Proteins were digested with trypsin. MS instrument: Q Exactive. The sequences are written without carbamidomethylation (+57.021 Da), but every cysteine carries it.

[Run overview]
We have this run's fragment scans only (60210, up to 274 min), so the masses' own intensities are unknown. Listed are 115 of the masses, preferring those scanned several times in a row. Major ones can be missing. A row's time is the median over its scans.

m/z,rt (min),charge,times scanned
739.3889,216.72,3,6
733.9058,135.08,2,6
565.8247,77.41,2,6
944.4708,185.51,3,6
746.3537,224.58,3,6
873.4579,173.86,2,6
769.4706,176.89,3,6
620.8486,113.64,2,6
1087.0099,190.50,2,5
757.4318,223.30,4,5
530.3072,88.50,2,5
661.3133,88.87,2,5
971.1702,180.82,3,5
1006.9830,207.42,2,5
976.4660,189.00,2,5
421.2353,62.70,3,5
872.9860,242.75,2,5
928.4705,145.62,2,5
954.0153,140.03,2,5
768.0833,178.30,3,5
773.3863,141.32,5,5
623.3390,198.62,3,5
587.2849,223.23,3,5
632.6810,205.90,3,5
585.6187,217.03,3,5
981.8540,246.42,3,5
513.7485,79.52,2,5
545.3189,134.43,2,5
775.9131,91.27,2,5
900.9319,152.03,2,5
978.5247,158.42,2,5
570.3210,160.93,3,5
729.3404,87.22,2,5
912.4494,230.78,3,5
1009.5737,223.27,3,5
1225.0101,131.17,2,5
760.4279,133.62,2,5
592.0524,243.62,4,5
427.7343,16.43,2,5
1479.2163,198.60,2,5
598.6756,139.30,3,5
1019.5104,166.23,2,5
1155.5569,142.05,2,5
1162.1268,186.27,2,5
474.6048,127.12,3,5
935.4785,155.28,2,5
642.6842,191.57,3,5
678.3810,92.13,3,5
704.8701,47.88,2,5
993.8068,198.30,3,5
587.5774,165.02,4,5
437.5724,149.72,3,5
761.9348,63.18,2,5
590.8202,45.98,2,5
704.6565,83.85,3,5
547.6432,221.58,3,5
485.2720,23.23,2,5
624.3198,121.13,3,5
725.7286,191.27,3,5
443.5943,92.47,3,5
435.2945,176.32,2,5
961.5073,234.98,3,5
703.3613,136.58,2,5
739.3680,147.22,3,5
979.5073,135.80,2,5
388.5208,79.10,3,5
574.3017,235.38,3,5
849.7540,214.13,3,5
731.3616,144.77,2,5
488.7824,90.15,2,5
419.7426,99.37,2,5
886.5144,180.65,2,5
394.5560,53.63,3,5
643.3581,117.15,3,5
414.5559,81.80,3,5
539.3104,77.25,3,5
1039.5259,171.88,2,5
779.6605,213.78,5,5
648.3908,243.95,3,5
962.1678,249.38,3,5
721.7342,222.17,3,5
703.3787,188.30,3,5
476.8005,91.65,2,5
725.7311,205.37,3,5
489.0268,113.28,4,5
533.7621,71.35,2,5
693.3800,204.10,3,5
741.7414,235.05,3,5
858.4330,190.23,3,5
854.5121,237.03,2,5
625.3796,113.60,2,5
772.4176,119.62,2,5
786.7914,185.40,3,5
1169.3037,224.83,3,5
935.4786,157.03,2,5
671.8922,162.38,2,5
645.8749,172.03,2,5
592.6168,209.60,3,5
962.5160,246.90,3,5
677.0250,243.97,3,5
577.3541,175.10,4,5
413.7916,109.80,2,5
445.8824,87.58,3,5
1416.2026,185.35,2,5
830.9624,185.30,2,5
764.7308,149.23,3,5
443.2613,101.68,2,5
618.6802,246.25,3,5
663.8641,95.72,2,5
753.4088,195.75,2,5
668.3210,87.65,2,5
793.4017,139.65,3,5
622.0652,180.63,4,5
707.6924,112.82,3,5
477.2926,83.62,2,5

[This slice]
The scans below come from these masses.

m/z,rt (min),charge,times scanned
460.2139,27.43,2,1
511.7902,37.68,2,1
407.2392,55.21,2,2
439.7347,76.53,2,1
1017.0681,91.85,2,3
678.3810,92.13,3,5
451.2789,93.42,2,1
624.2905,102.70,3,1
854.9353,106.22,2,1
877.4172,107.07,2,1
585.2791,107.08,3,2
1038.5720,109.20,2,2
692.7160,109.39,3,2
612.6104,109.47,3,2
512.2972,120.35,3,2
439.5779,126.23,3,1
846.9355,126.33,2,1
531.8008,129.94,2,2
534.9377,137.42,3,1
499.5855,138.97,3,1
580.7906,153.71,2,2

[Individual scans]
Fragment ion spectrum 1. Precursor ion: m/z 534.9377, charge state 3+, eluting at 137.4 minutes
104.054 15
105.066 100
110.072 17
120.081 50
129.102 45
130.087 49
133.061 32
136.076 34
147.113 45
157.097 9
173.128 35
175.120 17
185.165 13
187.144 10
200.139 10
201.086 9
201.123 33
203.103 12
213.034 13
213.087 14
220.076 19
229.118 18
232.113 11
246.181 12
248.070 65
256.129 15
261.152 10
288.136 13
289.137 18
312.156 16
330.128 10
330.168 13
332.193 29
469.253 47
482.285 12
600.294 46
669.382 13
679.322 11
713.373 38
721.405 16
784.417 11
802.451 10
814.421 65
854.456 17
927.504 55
Top candidate: SCVETVLTLMHAGGK [high, 99%]
Fragment annotation:
104.054	imm. M
110.072	imm. H
129.102	y1-H2O
130.087	y1-NH3
147.113	y1
173.128	int(TV-CO)
201.123	int(TV)
220.076	a2
229.118	int(VE)
248.070	b2
261.152	y3
312.156	int(VET-H2O)
330.168	int(VET)
332.193	y4
469.253	y5
600.294	y6
713.373	y7
814.421	y8
927.504	y9

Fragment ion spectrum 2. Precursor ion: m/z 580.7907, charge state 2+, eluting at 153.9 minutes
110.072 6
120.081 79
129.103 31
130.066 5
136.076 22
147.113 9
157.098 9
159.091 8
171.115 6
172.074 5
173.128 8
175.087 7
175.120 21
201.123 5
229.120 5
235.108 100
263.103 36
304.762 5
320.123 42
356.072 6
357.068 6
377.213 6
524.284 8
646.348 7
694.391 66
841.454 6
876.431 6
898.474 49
Top candidate: DFGFIGFTSR(me) [low, 45%]
Fragment annotation:
120.081	imm. F
235.108	a2
263.103	b2
320.123	b3
377.213	y3
524.284	y4
694.391	y6
841.454	y7
898.474	y8

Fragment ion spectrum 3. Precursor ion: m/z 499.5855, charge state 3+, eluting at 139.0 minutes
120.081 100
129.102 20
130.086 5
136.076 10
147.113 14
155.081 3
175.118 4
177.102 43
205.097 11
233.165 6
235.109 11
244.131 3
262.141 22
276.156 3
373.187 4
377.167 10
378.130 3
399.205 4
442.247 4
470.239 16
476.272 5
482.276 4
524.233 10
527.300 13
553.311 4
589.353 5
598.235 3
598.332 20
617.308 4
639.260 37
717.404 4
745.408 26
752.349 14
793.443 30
Top candidate: KPPGFAFIDFDDK [high, 99%]
Fragment annotation:
120.081	imm. F
129.102	y1-H2O
130.086	y1-NH3
147.113	y1
155.081	int(PG)
177.102	int(GF-CO)
205.097	int(GF)
244.131	y2-H2O
262.141	y2
373.187	int(PGFA)
377.167	y3
378.130	int(DFD)
399.205	int(PPGF)
470.239	int(PPGFA)
524.233	y4
527.300	b5
598.332	b6
617.308	int(PPGFAF)
639.260	y5
717.404	a7
745.408	b7
752.349	y6

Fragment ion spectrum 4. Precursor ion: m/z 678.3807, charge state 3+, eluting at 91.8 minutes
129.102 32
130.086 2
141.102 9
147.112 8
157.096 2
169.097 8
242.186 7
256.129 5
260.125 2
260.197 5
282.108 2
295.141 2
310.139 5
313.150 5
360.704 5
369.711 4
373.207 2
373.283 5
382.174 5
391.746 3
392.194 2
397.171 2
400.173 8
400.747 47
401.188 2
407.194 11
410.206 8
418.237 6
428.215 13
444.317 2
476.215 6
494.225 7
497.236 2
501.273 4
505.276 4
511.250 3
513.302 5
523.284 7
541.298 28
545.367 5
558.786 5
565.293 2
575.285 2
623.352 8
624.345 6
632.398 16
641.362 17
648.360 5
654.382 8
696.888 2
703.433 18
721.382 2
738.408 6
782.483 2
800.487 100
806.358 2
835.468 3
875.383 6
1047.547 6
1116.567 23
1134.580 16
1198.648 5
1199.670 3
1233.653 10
Top candidate: KLPSQSPPPDSVPASTALIK [high, 98%]
Fragment annotation:
129.102	y1-H2O
130.086	y1-NH3
141.102	int(PA-CO)
147.112	y1
169.097	int(PA)
242.186	b2
256.129	int(PAS)
260.125	int(AST)
260.197	y2
295.141	int(PSQ-H2O)
310.139	int(PPD)
313.150	int(PSQ)
360.704	b7-H2O²⁺
369.711	b7²⁺
373.207	int(STAL)
373.283	y3
391.746	y8-H2O²⁺
397.171	int(PPDS)
400.747	y8²⁺
407.194	int(PPPD)
410.206	int(QSPP)
418.237	b8²⁺
428.215	int(PASTA)
444.317	y4
494.225	int(PPPDS)
497.236	int(PSQSP)
541.298	int(PASTAL)
545.367	y5
558.786	b11-H2O²⁺
623.352	b6-H2O
632.398	y6
641.362	b6
648.360	y13²⁺
696.888	y14²⁺
703.433	y7
721.382	b7-NH3
738.408	b7
782.483	y8-H2O
800.487	y8
835.468	b8
1047.547	b10
1116.567	b11-H2O
1134.580	b11
1233.653	b12

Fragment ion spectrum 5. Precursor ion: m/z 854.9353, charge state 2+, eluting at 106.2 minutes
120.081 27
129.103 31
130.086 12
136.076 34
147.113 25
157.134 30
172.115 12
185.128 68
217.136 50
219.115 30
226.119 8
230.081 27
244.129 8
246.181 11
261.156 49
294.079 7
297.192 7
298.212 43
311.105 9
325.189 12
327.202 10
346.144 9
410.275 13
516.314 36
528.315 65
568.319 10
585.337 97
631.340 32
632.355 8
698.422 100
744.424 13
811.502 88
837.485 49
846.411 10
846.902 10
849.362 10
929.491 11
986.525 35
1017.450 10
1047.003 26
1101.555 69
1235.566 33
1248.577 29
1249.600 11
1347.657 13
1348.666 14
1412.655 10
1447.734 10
Top candidate: ALLYM(ox)DGGQIDGNVVK [high, 99%]
Fragment annotation:
129.103	y1-H2O
130.086	y1-NH3
136.076	imm. Y
147.113	y1
157.134	a2
185.128	b2
246.181	y2
298.212	b3
516.314	y5
631.340	y6
744.424	y7
846.411	precursor-NH3²⁺
986.525	y10
1101.555	y11
1248.577	y12
1347.657	y13-CH4SO
1348.666	y13-CH4SO M+1

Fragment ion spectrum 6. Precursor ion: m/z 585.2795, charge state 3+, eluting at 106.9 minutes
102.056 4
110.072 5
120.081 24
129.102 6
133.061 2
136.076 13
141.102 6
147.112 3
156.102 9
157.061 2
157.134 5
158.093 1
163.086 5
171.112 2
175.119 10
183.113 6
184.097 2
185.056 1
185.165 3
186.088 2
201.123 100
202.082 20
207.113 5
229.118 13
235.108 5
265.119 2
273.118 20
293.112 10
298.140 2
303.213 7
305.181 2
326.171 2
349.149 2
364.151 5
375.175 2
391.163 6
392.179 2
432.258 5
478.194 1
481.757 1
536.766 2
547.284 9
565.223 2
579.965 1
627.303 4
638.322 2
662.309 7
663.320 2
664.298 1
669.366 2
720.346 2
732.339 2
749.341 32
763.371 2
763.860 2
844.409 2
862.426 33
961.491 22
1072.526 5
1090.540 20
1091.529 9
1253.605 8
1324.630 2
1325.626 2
Top candidate: DISNAYEVLSDDEKR [high, 99%]
Fragment annotation:
102.056	imm. E
136.076	imm. Y
158.093	y1-NH3
175.119	y1
186.088	int(NA)
201.123	a2
202.082	int(SN)
207.113	int(AY-CO)
229.118	b2
235.108	int(AY)
265.119	int(YE-CO)
273.118	int(SNA)
293.112	int(YE)
298.140	b3-H2O
303.213	y2
349.149	int(NAY)
364.151	int(AYE)
375.175	y6²⁺
392.179	int(YEV)
432.258	y3
478.194	int(NAYE)
536.766	y9-H2O²⁺
547.284	y4
627.303	y10²⁺
662.309	y5
664.298	b6
749.341	y6
763.371	y13²⁺
844.409	y7-H2O
862.426	y7
961.491	y8
1072.526	y9-H2O
1090.540	y9
1253.605	y10
1324.630	y11
1325.626	y11 M+1

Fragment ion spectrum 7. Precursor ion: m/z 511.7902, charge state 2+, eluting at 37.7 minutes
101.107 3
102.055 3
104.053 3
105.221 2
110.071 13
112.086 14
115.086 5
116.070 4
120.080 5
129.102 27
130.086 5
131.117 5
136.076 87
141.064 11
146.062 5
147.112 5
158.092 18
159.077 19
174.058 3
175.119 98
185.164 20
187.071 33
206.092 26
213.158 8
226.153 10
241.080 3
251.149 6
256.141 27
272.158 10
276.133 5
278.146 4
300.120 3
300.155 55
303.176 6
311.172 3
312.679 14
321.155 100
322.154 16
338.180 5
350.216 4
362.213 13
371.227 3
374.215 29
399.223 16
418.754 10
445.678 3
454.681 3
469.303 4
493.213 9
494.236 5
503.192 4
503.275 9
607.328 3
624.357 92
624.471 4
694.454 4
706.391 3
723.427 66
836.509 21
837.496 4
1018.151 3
Top candidate: GEIVIHAQR [high, 99%]
Fragment annotation:
102.055	imm. E
110.071	imm. H
112.086	imm. R-NH3
158.092	y1-NH3
159.077	a2
175.119	y1
185.164	int(IV-CO)
187.071	b2
213.158	int(IV)
251.149	int(IH)
256.141	y4²⁺
272.158	a3
300.155	b3
303.176	y2
312.679	y5²⁺
350.216	int(VIH)
362.213	y6²⁺
371.227	a4
374.215	y3
399.223	b4
418.754	y7²⁺
503.275	precursor-NH3²⁺
607.328	y5-NH3
624.357	y5
706.391	y6-NH3
723.427	y6
836.509	y7

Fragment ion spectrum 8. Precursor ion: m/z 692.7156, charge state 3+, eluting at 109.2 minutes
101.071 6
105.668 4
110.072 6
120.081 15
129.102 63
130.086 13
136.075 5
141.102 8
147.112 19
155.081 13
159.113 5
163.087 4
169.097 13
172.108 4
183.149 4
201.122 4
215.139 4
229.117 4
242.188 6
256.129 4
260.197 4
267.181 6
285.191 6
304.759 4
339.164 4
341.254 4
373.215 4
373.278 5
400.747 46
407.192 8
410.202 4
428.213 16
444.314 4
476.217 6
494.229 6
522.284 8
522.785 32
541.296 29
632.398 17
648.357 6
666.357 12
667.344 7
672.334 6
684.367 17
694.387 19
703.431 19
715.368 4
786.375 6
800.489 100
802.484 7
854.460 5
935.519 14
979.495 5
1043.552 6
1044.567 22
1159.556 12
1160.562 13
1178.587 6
Relative to scan 4, this peptide measures about 43.00 Da heavier. The peaks in common include scan 4's y2, y3, y4, y6, y7, y8, y8²⁺ and y13²⁺. Moved by the same mass: scan 4's b2 to 285.191, b6 to 684.367.
Top candidate: (carb)-KLPSQSPPPDSVPASTALIK [fairly high, 90%]
Fragment annotation:
101.071	imm. Q
129.102	y1-H2O
130.086	y1-NH3
141.102	int(PA-CO)
147.112	y1
169.097	int(PA)
172.108	b1
242.188	y2-H2O
256.129	int(PAS)
260.197	y2
267.181	b2-H2O
285.191	b2
373.278	y3
400.747	y8²⁺
407.192	int(PPPD)
410.202	int(QSPP)
428.213	int(PASTA)
444.314	y4
541.296	int(PASTAL)
632.398	y6
648.357	y13²⁺
666.357	b6-H2O
667.344	b6-NH3
684.367	b6
703.431	y7
800.489	y8
1159.556	b11-H2O
1160.562	b11-NH3

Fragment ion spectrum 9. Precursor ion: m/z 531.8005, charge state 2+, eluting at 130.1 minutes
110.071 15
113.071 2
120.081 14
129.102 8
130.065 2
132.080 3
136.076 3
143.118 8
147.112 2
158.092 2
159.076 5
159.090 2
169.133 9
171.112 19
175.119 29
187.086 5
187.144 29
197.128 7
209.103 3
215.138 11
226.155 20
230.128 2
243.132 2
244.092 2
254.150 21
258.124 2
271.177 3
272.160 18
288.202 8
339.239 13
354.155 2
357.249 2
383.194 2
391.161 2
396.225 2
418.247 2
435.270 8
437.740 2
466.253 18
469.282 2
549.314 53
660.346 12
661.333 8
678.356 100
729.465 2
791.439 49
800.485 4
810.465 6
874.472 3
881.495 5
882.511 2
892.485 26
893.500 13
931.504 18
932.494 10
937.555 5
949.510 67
Top candidate: LGTLENFLR [high, 99%]
Fragment annotation:
120.081	imm. F
143.118	a2
158.092	y1-NH3
159.076	int(GT)
171.112	b2
175.119	y1
187.144	int(TL-CO)
197.128	int(TL-H2O)
215.138	int(TL)
243.132	int(LE)
244.092	int(EN)
254.150	b3-H2O
271.177	y2-NH3
272.160	b3
288.202	y2
391.161	int(ENF)
396.225	y6²⁺
418.247	y3-NH3
435.270	y3
437.740	y7-H2O²⁺
466.253	y8-H2O²⁺
549.314	y4
660.346	y5-H2O
661.333	y5-NH3
678.356	y5
791.439	y6
874.472	y7-H2O
892.485	y7
931.504	y8-H2O
949.510	y8

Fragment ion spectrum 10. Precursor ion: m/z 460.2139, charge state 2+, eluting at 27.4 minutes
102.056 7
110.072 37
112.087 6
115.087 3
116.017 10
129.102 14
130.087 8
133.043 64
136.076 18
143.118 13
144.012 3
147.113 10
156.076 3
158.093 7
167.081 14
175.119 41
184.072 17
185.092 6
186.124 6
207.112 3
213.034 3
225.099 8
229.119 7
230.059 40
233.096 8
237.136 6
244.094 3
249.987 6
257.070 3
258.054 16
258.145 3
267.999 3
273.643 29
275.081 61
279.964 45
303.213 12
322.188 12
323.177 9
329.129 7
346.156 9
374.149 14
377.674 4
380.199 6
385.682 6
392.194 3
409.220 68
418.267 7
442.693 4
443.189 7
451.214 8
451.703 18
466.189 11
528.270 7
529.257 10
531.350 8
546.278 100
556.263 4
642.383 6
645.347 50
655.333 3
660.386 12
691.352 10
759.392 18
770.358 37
Top candidate: CNVHSFR [high, 99%]
Fragment annotation:
110.072	imm. H
112.087	imm. R-NH3
133.043	a1
158.093	y1-NH3
175.119	y1
225.099	int(HS)
237.136	int(VH)
257.070	b2-H2O
258.054	b2-NH3
273.643	y4²⁺
275.081	b2
322.188	y2
323.177	y5²⁺
346.156	a3
374.149	b3
380.199	y6²⁺
392.194	y3-NH3
409.220	y3
451.703	precursor-NH3²⁺
528.270	y4-H2O
529.257	y4-NH3
546.278	y4
645.347	y5
759.392	y6

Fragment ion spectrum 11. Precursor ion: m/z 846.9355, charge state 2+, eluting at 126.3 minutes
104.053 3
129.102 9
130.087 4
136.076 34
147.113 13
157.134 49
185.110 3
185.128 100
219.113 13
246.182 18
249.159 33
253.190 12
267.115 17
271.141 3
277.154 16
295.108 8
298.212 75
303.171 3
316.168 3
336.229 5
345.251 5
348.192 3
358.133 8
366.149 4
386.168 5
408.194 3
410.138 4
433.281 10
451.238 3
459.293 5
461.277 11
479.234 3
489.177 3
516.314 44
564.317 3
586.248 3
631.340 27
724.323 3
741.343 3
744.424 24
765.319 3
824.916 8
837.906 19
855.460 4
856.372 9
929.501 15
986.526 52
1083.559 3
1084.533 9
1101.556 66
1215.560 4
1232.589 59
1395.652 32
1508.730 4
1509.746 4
Compared with scan 5, this peptide measures about 16.00 Da lighter. Shared peaks include that scan's b3, y1, y2, y5, y6, y7, y10 and y11. Moved by the same mass: scan 5's y12 to 1232.589.
Top candidate: ALLYMDGGQIDGNVVK [high, 99%]
Fragment annotation:
104.053	imm. M
129.102	y1-H2O
130.087	y1-NH3
136.076	imm. Y
147.113	y1
157.134	a2
185.128	b2
246.182	y2
249.159	int(LY-CO)
267.115	int(YM-CO)
271.141	int(GNV)
277.154	int(LY)
295.108	int(YM)
298.212	b3
345.251	y3
358.133	int(DGGQ)
386.168	int(DGNV)
408.194	int(LYM)
410.138	int(YMD)
433.281	a4
459.293	y4
461.277	b4
516.314	y5
631.340	y6
744.424	y7
855.460	y8-NH3
929.501	y9
986.526	y10
1083.559	y11-H2O
1084.533	y11-NH3
1101.556	y11
1215.560	y12-NH3
1232.589	y12
1395.652	y13
1508.730	y14
1509.746	y14 M+1

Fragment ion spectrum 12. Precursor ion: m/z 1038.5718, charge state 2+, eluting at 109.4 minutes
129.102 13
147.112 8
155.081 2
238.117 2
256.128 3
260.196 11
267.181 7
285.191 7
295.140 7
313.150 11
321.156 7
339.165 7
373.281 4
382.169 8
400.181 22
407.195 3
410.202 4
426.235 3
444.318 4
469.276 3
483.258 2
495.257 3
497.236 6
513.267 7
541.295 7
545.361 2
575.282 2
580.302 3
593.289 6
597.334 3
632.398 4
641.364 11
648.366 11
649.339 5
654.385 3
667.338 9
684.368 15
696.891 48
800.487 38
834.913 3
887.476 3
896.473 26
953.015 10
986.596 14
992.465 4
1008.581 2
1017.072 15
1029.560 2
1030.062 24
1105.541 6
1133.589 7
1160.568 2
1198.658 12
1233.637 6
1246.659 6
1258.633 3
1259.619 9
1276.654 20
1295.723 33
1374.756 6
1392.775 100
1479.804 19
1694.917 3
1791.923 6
The same neutral mass as scan 8, in a different charge state and at about the same time. The peaks in common include that scan's b6, y1, y2, y3, y4, y6, y8 and y13²⁺.
Top candidate: (carb)-KLPSQSPPPDSVPASTALIK [fairly high, 85%]
Fragment annotation:
129.102	y1-H2O
147.112	y1
238.117	int(PAS-H2O)
256.128	int(PAS)
260.196	y2
267.181	b2-H2O
285.191	b2
295.140	int(PSQ-H2O)
313.150	int(PSQ)
373.281	y3
400.181	int(PSQS)
407.195	int(PPPD)
410.202	int(QSPP)
426.235	int(LPSQ)
444.318	y4
469.276	b4
497.236	int(PSQSP)
541.295	int(PASTAL)
545.361	y5
580.302	b5-NH3
593.289	int(PPPDSV)
597.334	b5
632.398	y6
648.366	y13²⁺
667.338	b6-NH3
684.368	b6
696.891	y14²⁺
800.487	y8
887.476	y18-H2O²⁺
896.473	y18²⁺
953.015	y19²⁺
986.596	y10
1029.560	precursor-H2O²⁺
1030.062	precursor-NH3²⁺
1160.568	b11-NH3
1198.658	y12
1258.633	b12-H2O
1259.619	b12-NH3
1276.654	b12
1295.723	y13
1374.756	y14-H2O
1392.775	y14
1479.804	y15
1694.917	y17

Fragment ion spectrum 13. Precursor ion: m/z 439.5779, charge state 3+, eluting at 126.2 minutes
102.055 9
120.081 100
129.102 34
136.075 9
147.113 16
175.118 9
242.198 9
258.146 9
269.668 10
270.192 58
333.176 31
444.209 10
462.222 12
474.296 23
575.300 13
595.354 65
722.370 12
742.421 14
Top candidate: RIPLDFLEGEK [high, 99%]
Fragment annotation:
102.055	imm. E
120.081	imm. F
129.102	y1-H2O
147.113	y1
175.118	b3-H2O²⁺
242.198	a2
258.146	y2-H2O
270.192	b2
333.176	y3
444.209	y4-H2O
462.222	y4
575.300	y5
595.354	b5
722.370	y6
742.421	b6

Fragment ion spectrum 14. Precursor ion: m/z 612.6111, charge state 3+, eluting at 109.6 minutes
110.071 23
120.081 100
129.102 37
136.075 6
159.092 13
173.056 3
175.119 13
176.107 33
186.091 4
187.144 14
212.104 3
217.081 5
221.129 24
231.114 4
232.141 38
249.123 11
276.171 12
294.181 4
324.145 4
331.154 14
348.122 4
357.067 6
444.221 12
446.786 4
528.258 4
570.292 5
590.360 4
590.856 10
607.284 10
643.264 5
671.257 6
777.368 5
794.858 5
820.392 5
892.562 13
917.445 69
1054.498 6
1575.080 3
Top candidate: FTSEMWHPNVYPDGR [high, 99%]
Fragment annotation:
110.071	imm. H
120.081	imm. F
136.075	imm. Y
159.092	imm. W
173.056	int(DG)
175.119	y1
212.104	int(PN)
217.081	int(SE)
221.129	a2
231.114	b2-H2O
232.141	y2
249.123	b2
324.145	int(WH)
348.122	int(SEM)
444.221	y4
607.284	y5
820.392	y7
917.445	y8
1054.498	y9

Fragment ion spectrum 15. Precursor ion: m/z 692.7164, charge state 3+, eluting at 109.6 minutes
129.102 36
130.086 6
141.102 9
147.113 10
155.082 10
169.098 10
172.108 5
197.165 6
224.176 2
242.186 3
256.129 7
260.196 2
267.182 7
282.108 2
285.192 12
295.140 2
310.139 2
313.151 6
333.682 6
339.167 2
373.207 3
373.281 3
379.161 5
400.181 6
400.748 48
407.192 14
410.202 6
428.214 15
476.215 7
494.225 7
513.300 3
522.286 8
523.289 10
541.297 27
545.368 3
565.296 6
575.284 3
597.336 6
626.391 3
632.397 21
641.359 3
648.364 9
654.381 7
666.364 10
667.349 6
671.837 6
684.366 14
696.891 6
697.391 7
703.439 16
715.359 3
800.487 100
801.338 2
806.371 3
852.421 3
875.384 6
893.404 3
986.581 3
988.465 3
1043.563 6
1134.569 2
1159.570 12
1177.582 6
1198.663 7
Same neutral mass as scan 12, in a different charge state and at about the same time. The peaks in common include that scan's y3, y5, y6, y8, y10, y12, y13²⁺ and y14²⁺.
Top candidate: (carb)-KLPSQSPPPDSVPASTALIK [fairly high, 90%]
Fragment annotation:
129.102	y1-H2O
130.086	y1-NH3
141.102	int(PA-CO)
147.113	y1
169.098	int(PA)
172.108	b1
242.186	y2-H2O
256.129	int(PAS)
260.196	y2
267.182	b2-H2O
285.192	b2
295.140	int(PSQ-H2O)
310.139	int(PPD)
313.151	int(PSQ)
333.682	b6-H2O²⁺
373.207	int(STAL)
373.281	y3
400.181	int(PSQS)
400.748	y8²⁺
407.192	int(PPPD)
410.202	int(QSPP)
428.214	int(PASTA)
494.225	int(PPPDS)
541.297	int(PASTAL)
545.368	y5
597.336	b5
632.397	y6
648.364	y13²⁺
666.364	b6-H2O
684.366	b6
696.891	y14²⁺
697.391	y14²⁺ M+1
703.439	y7
800.487	y8
986.581	y10
1159.570	b11-H2O
1177.582	b11
1198.663	y12

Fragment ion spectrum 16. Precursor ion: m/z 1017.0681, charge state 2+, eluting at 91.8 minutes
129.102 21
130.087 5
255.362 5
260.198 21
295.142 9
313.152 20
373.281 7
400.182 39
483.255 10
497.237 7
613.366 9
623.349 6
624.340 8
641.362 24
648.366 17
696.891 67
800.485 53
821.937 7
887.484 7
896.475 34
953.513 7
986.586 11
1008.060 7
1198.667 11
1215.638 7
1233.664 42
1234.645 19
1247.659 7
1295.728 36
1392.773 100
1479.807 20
The same neutral mass as scan 4, in a different charge state and at about the same time. The peaks in common include scan 4's b6, b12, y2, y3, y8, y13²⁺ and y14²⁺.
Top candidate: KLPSQSPPPDSVPASTALIK [fairly high, 90%]
Fragment annotation:
129.102	y1-H2O
130.087	y1-NH3
260.198	y2
295.142	int(PSQ-H2O)
313.152	int(PSQ)
373.281	y3
400.182	int(PSQS)
497.237	int(PSQSP)
613.366	a6
623.349	b6-H2O
624.340	b6-NH3
641.362	b6
648.366	y13²⁺
696.891	y14²⁺
800.485	y8
821.937	b17-H2O²⁺
887.484	b18²⁺
896.475	y18²⁺
986.586	y10
1008.060	precursor-H2O²⁺
1198.667	y12
1215.638	b12-H2O
1233.664	b12
1295.728	y13
1392.773	y14
1479.807	y15

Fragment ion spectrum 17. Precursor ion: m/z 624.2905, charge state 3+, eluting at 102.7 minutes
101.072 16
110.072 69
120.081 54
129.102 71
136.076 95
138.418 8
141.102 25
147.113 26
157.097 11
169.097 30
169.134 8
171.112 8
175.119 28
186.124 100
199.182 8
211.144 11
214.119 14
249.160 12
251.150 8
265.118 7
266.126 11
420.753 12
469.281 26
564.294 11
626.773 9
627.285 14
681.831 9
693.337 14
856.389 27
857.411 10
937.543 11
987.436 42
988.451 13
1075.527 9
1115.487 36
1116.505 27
Top candidate: NVYEIHQMYEGGFQR [high, 98%]
Fragment annotation:
101.072	imm. Q
110.072	imm. H
120.081	imm. F
136.076	imm. Y
175.119	y1
186.124	a2
214.119	b2
251.150	int(IH)
266.126	int(HQ)
564.294	y5
626.773	y10²⁺
693.337	y6
856.389	y7
987.436	y8
1115.487	y9

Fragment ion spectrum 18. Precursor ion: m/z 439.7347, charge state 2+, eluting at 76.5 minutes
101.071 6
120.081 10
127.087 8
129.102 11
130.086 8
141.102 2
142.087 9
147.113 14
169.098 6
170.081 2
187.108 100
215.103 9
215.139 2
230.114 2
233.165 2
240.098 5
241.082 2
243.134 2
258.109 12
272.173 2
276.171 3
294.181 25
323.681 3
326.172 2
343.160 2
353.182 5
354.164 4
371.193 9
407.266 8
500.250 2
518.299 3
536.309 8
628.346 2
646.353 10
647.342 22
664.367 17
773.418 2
Top candidate: DVQEIFK [high, 99%]
Fragment annotation:
101.071	imm. Q
120.081	imm. F
129.102	y1-H2O
130.086	y1-NH3
147.113	y1
187.108	a2
215.103	b2
215.139	int(EI-CO)
230.114	int(QE-CO)
240.098	int(QE-H2O)
243.134	int(EI)
258.109	int(QE)
276.171	y2-H2O
294.181	y2
323.681	y5-H2O²⁺
343.160	b3
353.182	int(QEI-H2O)
371.193	int(QEI)
407.266	y3
518.299	y4-H2O
536.309	y4
646.353	y5-H2O
647.342	y5-NH3
664.367	y5

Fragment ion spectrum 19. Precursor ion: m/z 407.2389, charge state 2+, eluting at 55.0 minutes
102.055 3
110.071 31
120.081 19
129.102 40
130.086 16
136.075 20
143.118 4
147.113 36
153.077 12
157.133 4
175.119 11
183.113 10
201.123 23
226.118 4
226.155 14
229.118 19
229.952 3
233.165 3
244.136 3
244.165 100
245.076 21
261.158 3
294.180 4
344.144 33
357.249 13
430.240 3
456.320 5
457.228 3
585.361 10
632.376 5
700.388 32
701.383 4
Top candidate: VEDIIPK [fairly high, 85%]
Fragment annotation:
102.055	imm. E
129.102	y1-H2O
130.086	y1-NH3
147.113	y1
201.123	a2
226.155	y2-H2O
229.118	b2
244.165	y2
245.076	int(ED)
344.144	b3
357.249	y3
457.228	b4
585.361	y5

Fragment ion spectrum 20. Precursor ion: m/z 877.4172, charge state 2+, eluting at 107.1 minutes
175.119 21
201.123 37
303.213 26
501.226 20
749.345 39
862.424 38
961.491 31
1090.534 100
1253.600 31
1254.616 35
The same neutral mass as scan 6, in a different charge state and at about the same time. Recurring here: that scan's y1, y2, y6, y7, y8, y9 and y10.
Top candidate: DISNAYEVLSDDEKR [high, 99%]
Fragment annotation:
175.119	y1
201.123	a2
303.213	y2
501.226	b5
749.345	y6
862.424	y7
961.491	y8
1090.534	y9
1253.600	y10

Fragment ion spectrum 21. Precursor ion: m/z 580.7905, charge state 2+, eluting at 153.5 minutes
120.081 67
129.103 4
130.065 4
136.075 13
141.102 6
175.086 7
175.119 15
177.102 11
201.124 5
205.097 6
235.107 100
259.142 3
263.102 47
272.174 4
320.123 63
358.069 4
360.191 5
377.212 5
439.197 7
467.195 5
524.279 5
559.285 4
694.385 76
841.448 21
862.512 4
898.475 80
Top candidate: DFGFIGFTSR(me) [low, 45%]
Fragment annotation:
120.081	imm. F
177.102	int(FG-CO)
205.097	int(FG)
235.107	a2
259.142	y2-NH3
263.102	b2
320.123	b3
360.191	y3-NH3
377.212	y3
439.197	a4
467.195	b4
524.279	y4
694.385	y6
841.448	y7
898.475	y8

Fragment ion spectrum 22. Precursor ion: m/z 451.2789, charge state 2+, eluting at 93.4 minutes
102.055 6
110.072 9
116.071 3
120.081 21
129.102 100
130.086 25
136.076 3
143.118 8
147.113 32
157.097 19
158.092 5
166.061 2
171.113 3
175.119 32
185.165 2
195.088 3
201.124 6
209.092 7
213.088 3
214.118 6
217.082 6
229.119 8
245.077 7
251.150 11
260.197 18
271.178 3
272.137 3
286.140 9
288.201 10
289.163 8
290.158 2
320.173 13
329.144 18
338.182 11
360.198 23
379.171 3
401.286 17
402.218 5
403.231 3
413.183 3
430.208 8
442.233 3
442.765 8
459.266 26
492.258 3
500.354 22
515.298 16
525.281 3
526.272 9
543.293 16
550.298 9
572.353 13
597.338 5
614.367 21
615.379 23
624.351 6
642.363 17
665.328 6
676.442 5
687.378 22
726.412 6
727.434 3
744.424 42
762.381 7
Top candidate: no reliable match
Part of the spectrum fits: GVEDVILR, 2+, precursor 450.76. Ions: b2 157.097, y1 175.119, b3 286.140, y2 288.201, y3 401.286, y4 500.354, y5 615.379, y6 744.424

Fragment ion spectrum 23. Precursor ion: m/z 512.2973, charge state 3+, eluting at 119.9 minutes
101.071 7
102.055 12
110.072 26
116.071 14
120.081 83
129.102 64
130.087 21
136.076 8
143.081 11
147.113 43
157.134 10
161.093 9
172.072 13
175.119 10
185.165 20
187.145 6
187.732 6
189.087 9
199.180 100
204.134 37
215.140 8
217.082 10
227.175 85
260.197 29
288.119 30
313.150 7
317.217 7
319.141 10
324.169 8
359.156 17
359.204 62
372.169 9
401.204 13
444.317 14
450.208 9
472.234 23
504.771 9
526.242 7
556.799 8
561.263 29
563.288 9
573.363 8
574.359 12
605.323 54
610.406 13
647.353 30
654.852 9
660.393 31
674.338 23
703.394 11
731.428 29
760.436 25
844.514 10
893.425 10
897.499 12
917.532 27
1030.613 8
Top candidate: LLVPSQHIGCLLGK [high, 99%]
Fragment annotation:
101.071	imm. Q
110.072	imm. H
129.102	y1-H2O
130.087	y1-NH3
147.113	y1
199.180	a2
204.134	y2
227.175	b2
313.150	int(PSQ)
317.217	y3
450.208	int(PSQH)
504.771	y9-NH3²⁺
556.799	y10²⁺
563.288	int(PSQHI)
605.323	y11²⁺
647.353	y6
654.852	y12²⁺
760.436	y7
897.499	y8

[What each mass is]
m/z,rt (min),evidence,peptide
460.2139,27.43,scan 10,CNVHSFR
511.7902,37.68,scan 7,GEIVIHAQR
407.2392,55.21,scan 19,VEDIIPK
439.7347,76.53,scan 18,DVQEIFK
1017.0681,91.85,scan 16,KLPSQSPPPDSVPASTALIK
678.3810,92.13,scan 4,KLPSQSPPPDSVPASTALIK
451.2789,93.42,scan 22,unassigned
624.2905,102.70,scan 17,NVYEIHQMYEGGFQR
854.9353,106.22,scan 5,ALLYM(ox)DGGQIDGNVVK
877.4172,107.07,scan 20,DISNAYEVLSDDEKR
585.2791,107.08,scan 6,DISNAYEVLSDDEKR
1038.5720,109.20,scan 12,(carb)-KLPSQSPPPDSVPASTALIK
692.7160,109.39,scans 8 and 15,(carb)-KLPSQSPPPDSVPASTALIK
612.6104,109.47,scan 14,FTSEMWHPNVYPDGR
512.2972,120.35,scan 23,LLVPSQHIGCLLGK
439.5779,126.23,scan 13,RIPLDFLEGEK
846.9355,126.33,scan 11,ALLYMDGGQIDGNVVK
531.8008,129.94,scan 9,LGTLENFLR
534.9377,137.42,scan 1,SCVETVLTLMHAGGK
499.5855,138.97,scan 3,KPPGFAFIDFDDK
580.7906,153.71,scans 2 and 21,DFGFIGFTSR(me) (only a guess)